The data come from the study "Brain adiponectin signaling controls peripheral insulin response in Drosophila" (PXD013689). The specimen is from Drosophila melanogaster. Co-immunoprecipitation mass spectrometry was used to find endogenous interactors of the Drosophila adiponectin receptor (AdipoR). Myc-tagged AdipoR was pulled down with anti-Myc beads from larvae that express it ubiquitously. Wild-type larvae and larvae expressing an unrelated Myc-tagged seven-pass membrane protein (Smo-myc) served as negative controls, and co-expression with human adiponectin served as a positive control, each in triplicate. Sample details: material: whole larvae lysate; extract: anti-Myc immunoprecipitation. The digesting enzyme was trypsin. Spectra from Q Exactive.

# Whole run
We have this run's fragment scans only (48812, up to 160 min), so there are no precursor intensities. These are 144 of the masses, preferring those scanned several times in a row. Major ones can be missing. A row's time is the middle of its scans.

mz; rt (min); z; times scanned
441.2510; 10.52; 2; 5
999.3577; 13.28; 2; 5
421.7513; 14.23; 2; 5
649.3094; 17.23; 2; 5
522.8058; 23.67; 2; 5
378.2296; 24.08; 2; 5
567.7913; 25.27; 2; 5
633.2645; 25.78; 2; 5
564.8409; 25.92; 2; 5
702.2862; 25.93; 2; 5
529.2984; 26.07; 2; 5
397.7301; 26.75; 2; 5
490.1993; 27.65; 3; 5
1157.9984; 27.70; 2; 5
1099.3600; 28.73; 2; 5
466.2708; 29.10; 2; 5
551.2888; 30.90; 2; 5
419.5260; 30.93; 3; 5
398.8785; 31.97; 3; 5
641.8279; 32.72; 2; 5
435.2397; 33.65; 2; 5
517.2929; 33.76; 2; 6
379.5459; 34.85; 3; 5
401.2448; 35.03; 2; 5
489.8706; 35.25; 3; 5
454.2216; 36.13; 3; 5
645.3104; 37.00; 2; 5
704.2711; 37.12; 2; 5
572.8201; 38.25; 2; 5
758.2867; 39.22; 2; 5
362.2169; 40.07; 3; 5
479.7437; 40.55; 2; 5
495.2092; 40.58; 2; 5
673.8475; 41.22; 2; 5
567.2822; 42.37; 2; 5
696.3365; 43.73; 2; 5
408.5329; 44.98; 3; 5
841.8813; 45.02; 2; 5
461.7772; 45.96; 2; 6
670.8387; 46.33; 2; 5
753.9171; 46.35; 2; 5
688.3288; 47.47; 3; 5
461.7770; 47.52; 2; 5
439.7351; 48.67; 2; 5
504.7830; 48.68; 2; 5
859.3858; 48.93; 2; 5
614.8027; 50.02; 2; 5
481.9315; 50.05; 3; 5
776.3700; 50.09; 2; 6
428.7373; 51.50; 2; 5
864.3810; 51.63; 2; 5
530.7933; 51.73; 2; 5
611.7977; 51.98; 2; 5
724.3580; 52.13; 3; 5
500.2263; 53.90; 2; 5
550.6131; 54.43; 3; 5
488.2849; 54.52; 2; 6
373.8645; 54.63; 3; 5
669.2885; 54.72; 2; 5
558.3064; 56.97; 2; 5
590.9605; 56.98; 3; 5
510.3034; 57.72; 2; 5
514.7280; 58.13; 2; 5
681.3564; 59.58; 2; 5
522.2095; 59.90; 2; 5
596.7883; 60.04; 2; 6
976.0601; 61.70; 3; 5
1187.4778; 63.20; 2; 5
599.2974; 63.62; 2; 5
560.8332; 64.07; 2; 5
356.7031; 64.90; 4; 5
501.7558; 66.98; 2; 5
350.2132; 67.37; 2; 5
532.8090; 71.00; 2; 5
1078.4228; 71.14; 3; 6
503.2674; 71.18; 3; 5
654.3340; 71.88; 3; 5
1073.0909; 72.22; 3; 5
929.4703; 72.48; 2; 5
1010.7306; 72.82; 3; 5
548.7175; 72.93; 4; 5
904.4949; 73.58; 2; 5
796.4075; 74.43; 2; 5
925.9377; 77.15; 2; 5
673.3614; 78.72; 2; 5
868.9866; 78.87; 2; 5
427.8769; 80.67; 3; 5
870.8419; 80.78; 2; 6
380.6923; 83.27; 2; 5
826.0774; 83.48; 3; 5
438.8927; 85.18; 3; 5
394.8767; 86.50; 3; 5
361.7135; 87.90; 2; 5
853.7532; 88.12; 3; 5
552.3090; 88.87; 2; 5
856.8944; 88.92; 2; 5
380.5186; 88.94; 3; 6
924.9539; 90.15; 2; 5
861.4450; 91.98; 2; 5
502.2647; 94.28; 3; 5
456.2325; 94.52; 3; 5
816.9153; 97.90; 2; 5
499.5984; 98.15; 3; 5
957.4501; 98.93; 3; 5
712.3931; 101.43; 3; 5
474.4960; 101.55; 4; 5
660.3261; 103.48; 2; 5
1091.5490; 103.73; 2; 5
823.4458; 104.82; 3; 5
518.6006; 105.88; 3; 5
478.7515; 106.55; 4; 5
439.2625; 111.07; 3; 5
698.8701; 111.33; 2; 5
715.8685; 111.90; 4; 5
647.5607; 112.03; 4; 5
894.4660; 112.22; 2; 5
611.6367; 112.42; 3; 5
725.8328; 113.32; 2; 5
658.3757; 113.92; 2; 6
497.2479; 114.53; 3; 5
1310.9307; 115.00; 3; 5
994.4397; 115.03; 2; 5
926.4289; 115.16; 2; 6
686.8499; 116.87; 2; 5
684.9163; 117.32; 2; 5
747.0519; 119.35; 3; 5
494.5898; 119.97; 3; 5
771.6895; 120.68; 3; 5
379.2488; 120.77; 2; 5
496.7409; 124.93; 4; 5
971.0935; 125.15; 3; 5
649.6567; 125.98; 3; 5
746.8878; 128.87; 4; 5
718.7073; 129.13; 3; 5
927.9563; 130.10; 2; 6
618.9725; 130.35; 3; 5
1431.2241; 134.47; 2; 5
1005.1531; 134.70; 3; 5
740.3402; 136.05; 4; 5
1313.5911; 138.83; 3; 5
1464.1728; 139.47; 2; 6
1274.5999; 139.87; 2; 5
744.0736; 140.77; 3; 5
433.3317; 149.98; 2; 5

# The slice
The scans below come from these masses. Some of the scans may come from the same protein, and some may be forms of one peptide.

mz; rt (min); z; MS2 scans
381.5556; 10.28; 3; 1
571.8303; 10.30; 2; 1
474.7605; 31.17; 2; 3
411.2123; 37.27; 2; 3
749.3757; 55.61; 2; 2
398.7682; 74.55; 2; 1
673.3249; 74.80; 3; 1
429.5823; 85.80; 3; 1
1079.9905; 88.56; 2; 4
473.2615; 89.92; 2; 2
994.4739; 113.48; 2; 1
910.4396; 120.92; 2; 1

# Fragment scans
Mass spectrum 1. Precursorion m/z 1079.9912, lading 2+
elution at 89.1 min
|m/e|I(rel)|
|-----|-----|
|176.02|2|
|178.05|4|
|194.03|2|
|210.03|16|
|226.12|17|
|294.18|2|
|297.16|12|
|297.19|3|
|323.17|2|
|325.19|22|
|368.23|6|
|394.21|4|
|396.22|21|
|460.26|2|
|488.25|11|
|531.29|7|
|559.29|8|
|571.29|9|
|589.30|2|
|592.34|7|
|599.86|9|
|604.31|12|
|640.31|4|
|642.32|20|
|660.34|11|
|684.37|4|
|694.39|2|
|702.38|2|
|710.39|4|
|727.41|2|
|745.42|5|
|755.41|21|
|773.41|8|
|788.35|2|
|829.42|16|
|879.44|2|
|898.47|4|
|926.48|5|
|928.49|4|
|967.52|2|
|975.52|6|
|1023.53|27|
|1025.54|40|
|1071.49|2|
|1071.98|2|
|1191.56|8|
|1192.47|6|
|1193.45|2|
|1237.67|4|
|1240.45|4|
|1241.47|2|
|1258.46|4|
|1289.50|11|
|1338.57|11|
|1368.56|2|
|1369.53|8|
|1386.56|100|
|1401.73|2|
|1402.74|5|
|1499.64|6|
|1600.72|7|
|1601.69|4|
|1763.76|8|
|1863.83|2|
Candidates, best first: unknown

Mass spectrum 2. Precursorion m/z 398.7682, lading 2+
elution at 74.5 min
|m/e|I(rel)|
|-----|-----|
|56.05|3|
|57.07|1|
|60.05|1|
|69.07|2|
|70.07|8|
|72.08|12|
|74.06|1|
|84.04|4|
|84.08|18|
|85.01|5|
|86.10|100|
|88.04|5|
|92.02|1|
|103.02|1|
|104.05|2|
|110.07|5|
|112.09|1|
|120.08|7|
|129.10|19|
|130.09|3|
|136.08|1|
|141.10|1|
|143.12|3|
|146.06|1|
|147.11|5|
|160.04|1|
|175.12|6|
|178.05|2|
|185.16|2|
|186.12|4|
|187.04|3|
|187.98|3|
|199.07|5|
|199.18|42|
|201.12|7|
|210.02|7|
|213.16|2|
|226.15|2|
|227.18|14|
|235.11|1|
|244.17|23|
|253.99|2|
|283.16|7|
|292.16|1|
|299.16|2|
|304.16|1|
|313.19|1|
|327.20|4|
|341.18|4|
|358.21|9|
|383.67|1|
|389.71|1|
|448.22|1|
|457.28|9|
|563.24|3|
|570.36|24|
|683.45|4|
Candidates, best first:
  LLLVNPK 99%
Matched peaks: 70.07 is P immonium, 72.08 is V immonium, 84.08 is K-NH3 immonium, 86.10 is L/I immonium, 129.10 is y1-H2O, 130.09 is y1-NH3, 147.11 is y1, 185.16 is int(LV-CO), 199.18 is a2, 213.16 is int(LV), 226.15 is y2-H2O, 227.18 is b2, 244.17 is y2, 327.20 is int(LVN), 341.18 is y3-NH3, 358.21 is y3, 457.28 is y4, 570.36 is y5, 683.45 is y6

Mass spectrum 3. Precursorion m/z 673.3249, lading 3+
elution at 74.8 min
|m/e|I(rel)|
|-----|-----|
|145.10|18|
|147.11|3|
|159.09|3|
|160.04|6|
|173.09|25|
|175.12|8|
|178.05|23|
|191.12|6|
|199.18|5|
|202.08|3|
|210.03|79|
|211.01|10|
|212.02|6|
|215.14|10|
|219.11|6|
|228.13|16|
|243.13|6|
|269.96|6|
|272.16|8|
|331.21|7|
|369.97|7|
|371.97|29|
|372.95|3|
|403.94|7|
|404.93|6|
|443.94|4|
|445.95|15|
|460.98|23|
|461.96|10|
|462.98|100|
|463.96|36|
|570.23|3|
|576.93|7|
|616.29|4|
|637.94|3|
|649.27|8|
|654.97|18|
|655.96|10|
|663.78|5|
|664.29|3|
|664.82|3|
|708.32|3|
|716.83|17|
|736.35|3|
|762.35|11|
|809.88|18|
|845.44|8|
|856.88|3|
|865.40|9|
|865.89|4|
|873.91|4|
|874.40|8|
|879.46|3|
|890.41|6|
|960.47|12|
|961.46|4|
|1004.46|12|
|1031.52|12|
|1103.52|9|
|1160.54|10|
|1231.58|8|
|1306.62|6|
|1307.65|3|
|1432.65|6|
Candidates, best first:
  TAVQWSNAEADEQEKGVR 99%
Matched peaks: 145.10 is a2, 159.09 is W immonium, 173.09 is b2, 175.12 is y1, 272.16 is b3, 331.21 is y3, 616.29 is y11++, 708.32 is y13-NH3++, 716.83 is y13++, 809.88 is y14++, 845.44 is y7, 865.40 is y15-NH3++, 873.91 is y15++, 960.47 is y8, 1031.52 is y9, 1160.54 is y10, 1231.58 is y11, 1432.65 is y13

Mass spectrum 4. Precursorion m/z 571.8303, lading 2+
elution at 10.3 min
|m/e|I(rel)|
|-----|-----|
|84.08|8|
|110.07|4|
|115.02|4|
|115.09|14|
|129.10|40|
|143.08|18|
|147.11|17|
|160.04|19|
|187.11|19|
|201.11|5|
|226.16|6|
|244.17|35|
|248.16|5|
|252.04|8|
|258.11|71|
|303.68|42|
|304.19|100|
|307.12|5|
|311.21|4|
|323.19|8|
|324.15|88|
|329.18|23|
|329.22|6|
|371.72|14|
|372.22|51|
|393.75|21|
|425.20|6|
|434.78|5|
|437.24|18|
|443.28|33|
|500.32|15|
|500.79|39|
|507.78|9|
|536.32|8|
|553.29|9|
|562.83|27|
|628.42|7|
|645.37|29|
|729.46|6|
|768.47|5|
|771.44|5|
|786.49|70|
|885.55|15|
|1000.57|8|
Candidates, best first:
  AADVGTKKPGAK 99%
Matched peaks: 84.08 is K-NH3 immonium, 115.09 is a2, 129.10 is y1-H2O, 143.08 is b2, 147.11 is y1, 226.16 is int(KP), 258.11 is b3, 372.22 is y4, 393.75 is y8++, 443.28 is y9++, 500.32 is y5, 500.79 is y10++, 536.32 is y11++, 562.83 is prec-H2O++, 628.42 is y6, 729.46 is y7, 768.47 is y8-H2O, 771.44 is b8, 786.49 is y8, 885.55 is y9

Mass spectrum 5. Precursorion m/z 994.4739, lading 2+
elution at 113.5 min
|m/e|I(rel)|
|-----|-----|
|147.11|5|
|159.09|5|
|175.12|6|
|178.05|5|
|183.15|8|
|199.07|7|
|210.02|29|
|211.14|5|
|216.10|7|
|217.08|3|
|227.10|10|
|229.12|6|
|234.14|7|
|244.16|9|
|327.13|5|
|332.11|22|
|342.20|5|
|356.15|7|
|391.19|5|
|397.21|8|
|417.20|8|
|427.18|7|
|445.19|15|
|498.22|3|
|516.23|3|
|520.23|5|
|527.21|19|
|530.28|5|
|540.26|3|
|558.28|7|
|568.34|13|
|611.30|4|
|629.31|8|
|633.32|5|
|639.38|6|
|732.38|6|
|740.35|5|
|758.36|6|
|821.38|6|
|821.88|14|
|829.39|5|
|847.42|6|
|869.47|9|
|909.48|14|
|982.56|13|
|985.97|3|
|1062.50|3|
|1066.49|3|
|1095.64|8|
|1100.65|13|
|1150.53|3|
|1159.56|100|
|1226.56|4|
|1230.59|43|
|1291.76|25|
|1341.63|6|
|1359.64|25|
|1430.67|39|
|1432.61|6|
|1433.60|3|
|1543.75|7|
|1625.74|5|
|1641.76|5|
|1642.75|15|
Candidates, best first:
  TDDLLAEAPSQDVIESER 99%
Matched peaks: 175.12 is y1, 199.07 is b2-H2O, 216.10 is int(SQ), 217.08 is b2, 229.12 is int(DL), 332.11 is b3, 342.20 is int(DLL), 391.19 is y3, 417.20 is a4, 427.18 is b4-H2O, 445.19 is b4, 520.23 is y4, 530.28 is a5, 540.26 is b5-H2O, 558.28 is b5, 611.30 is b6-H2O, 629.31 is b6, 633.32 is y5, 732.38 is y6, 740.35 is b7-H2O, 758.36 is b7, 829.39 is b8, 847.42 is y7, 985.97 is prec-NH3++, 1062.50 is y9, 1159.56 is y10, 1230.59 is y11, 1341.63 is y12-H2O, 1359.64 is y12, 1430.67 is y13, 1543.75 is y14

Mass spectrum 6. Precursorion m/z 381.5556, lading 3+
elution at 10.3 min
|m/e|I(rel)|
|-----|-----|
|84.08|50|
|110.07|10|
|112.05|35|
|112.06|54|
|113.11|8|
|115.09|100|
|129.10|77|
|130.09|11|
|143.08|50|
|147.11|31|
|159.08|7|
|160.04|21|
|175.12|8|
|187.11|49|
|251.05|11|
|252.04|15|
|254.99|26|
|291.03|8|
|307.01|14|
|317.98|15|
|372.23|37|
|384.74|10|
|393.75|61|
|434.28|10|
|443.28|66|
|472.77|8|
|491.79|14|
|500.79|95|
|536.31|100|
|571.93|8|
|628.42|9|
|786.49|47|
The same neutral mass as scan 4, at another charge and at about the same time. The peaks in common include scan 4's y1, y4, y6, y8, y8++, y9++, y10++ and y11++.
Candidates, best first:
  AADVGTKKPGAK 99%
Matched peaks: 84.08 is K-NH3 immonium, 115.09 is a2, 129.10 is y1-H2O, 130.09 is y1-NH3, 143.08 is b2, 147.11 is y1, 159.08 is int(GT), 372.23 is y4, 384.74 is y8-H2O++, 393.75 is y8++, 434.28 is y9-H2O++, 443.28 is y9++, 491.79 is y10-H2O++, 500.79 is y10++, 536.31 is y11++, 628.42 is y6, 786.49 is y8

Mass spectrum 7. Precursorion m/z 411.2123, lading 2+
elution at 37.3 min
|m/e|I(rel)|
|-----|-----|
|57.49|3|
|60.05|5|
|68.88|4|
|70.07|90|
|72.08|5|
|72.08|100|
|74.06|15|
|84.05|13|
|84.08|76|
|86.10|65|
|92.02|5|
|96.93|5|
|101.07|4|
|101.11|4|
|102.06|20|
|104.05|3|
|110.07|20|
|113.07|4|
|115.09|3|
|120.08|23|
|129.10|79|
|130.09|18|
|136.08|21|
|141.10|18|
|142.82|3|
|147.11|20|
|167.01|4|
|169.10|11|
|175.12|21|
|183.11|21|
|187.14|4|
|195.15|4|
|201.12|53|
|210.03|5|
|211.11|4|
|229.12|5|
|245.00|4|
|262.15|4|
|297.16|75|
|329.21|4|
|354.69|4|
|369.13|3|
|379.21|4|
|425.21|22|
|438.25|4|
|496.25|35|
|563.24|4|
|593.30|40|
Candidates, best first:
  EVPAYSR 98%
Matched peaks: 60.05 is S immonium, 70.07 is P immonium, 72.08 is V immonium, 84.05 is E-H2O immonium, 102.06 is a1, 136.08 is Y immonium, 141.10 is int(PA-CO), 169.10 is int(PA), 175.12 is y1, 201.12 is a2, 211.11 is b2-H2O, 229.12 is b2, 262.15 is y2, 297.16 is y5++, 425.21 is y3, 496.25 is y4, 593.30 is y5

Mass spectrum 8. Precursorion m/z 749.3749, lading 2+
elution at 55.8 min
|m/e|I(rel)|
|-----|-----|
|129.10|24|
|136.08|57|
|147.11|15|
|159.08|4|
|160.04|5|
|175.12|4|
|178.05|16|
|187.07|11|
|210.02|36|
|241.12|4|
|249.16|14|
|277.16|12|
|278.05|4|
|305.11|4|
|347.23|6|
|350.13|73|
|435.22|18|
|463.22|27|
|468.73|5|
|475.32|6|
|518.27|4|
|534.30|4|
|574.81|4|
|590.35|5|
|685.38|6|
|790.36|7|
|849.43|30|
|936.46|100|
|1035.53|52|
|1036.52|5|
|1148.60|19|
Candidates, best first:
  GEYLVSGSDDKTVK 99%
Matched peaks: 129.10 is y1-H2O, 136.08 is Y immonium, 147.11 is y1, 159.08 is a2, 187.07 is b2, 249.16 is int(YL-CO), 277.16 is int(YL), 347.23 is y3, 350.13 is b3, 435.22 is a4, 463.22 is b4, 468.73 is y9++, 475.32 is y4, 518.27 is y10++, 574.81 is y11++, 590.35 is y5, 849.43 is y8, 936.46 is y9, 1035.53 is y10, 1148.60 is y11

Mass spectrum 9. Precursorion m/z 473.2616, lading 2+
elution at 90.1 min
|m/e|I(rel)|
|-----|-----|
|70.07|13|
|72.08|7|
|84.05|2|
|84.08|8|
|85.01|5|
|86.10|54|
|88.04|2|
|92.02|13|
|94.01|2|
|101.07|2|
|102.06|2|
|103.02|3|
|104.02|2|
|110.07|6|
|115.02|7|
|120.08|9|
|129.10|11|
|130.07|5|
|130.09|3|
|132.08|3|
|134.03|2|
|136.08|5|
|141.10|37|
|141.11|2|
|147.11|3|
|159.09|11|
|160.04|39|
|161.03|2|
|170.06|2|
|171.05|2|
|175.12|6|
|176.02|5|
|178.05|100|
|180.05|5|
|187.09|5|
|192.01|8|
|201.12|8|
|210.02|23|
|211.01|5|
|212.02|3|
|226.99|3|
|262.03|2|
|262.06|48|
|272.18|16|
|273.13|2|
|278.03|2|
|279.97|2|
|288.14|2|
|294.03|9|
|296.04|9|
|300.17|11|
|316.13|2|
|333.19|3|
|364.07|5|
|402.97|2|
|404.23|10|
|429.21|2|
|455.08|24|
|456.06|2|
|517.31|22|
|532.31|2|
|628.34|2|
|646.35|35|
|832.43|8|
Candidates, best first:
  IWEIATGR 99%
Matched peaks: 84.05 is E-H2O immonium, 86.10 is L/I immonium, 102.06 is E immonium, 159.09 is W immonium, 175.12 is y1, 272.18 is a2, 300.17 is b2, 333.19 is y3, 404.23 is y4, 429.21 is b3, 517.31 is y5, 628.34 is y6-H2O, 646.35 is y6, 832.43 is y7

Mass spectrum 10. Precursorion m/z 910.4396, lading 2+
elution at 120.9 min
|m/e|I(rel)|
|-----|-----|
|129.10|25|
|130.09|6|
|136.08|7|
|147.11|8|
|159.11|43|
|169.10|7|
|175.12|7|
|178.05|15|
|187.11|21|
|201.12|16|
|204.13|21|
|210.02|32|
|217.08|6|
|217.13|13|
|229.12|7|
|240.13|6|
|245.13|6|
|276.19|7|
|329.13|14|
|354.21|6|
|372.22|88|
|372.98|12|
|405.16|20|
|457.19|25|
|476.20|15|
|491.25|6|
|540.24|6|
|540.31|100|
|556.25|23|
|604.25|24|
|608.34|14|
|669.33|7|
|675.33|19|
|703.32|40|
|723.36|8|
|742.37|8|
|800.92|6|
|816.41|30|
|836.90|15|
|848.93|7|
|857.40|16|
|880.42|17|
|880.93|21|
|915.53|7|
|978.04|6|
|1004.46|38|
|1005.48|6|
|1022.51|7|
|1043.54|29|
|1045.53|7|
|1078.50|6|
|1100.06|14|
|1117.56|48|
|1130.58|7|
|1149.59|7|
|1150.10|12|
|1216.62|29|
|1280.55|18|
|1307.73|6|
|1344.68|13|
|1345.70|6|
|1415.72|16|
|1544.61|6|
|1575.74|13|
Candidates, best first:
  FPC(+57.02)AQVIFDSDPAPAGK 99%
Matched peaks: 129.10 is y1-H2O, 130.09 is y1-NH3, 147.11 is y1, 169.10 is int(PA), 187.11 is y2-NH3, 204.13 is y2, 217.13 is a2, 240.13 is int(APA), 245.13 is b2, 329.13 is int(PC(+57.02)A), 354.21 is y4-H2O, 372.22 is y4, 405.16 is b3, 457.19 is int(PC(+57.02)AQ), 476.20 is b4, 540.31 is y6, 556.25 is int(PC(+57.02)AQV), 604.25 is b5, 669.33 is int(PC(+57.02)AQVI), 675.33 is a6, 703.32 is b6, 742.37 is y8, 816.41 is b7, 836.90 is y16++, 857.40 is y9, 1004.46 is y10, 1078.50 is b9, 1117.56 is y11, 1216.62 is y12, 1280.55 is b11, 1344.68 is y13, 1415.72 is y14, 1575.74 is y15

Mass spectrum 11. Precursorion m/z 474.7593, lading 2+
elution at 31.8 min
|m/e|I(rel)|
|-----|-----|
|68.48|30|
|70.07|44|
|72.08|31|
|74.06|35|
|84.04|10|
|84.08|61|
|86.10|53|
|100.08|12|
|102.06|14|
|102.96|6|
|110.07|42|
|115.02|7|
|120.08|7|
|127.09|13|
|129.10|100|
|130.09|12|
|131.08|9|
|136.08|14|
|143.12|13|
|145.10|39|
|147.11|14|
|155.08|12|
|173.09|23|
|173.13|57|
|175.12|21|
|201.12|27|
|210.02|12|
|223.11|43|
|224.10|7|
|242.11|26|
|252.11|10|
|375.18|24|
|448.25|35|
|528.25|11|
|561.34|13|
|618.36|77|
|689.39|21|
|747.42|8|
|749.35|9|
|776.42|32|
Candidates, best first:
  ATSAGLTTAR 99%
Matched peaks: 74.06 is T immonium, 86.10 is L/I immonium, 145.10 is a2, 155.08 is b2-H2O, 173.09 is b2, 175.12 is y1, 242.11 is b3-H2O, 448.25 is y4, 561.34 is y5, 618.36 is y6, 689.39 is y7, 776.42 is y8

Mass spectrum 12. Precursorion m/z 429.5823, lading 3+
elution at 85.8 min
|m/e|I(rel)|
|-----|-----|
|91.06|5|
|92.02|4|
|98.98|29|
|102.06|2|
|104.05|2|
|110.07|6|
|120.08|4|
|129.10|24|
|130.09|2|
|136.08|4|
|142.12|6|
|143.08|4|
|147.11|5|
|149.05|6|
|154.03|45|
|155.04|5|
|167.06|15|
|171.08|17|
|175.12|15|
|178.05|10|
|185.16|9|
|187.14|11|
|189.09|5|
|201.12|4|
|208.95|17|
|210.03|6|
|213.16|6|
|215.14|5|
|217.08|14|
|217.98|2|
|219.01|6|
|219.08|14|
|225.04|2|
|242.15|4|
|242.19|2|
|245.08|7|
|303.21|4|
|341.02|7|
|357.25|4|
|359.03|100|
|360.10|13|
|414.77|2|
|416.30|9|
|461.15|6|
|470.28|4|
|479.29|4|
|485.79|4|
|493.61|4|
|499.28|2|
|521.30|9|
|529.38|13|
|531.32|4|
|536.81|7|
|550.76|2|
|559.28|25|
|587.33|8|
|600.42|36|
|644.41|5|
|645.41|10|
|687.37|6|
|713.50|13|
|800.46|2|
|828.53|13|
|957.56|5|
Candidates, best first:
  LTDEDIALIKR 99%
Matched peaks: 102.06 is E immonium, 175.12 is y1, 187.14 is a2, 215.14 is b2, 303.21 is y2, 357.25 is y6++, 360.10 is int(DED), 414.77 is y7++, 416.30 is y3, 461.15 is int(TDED), 470.28 is y8-H2O++, 479.29 is y8++, 529.38 is y4, 536.81 is y9++, 587.33 is y10++, 600.42 is y5, 713.50 is y6, 828.53 is y7, 957.56 is y8

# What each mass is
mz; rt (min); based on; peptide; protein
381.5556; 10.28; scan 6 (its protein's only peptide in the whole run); AADVGTKKPGAK; GM14292p (Q9W4J4) (rests on one peptide)
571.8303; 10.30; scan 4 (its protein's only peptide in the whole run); AADVGTKKPGAK; GM14292p (Q9W4J4) (rests on one peptide)
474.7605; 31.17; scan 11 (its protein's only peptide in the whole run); ATSAGLTTAR; Trmt10A (rests on one peptide)
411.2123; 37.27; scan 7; EVPAYSR; CG5033
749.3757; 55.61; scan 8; GEYLVSGSDDKTVK; CG5033
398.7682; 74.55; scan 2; LLLVNPK; CG5033
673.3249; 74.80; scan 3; TAVQWSNAEADEQEKGVR; CG5033
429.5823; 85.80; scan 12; LTDEDIALIKR; CG5033
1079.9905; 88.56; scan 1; unknown; -
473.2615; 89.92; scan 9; IWEIATGR; CG5033
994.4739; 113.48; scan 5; TDDLLAEAPSQDVIESER; CG5033
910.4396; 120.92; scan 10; FPC(+57.02)AQVIFDSDPAPAGK; atms

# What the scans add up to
- Scans 2, 3, 5, 7, 8, 9 and 12: 7 peptides of Ribosome biogenesis protein BOP1 homolog (CG5033, Q7K0Y1). These scans cover residues 222-232, 386-392, 459-480, 513-519, 529-546 and 549-566 of its 784 residues.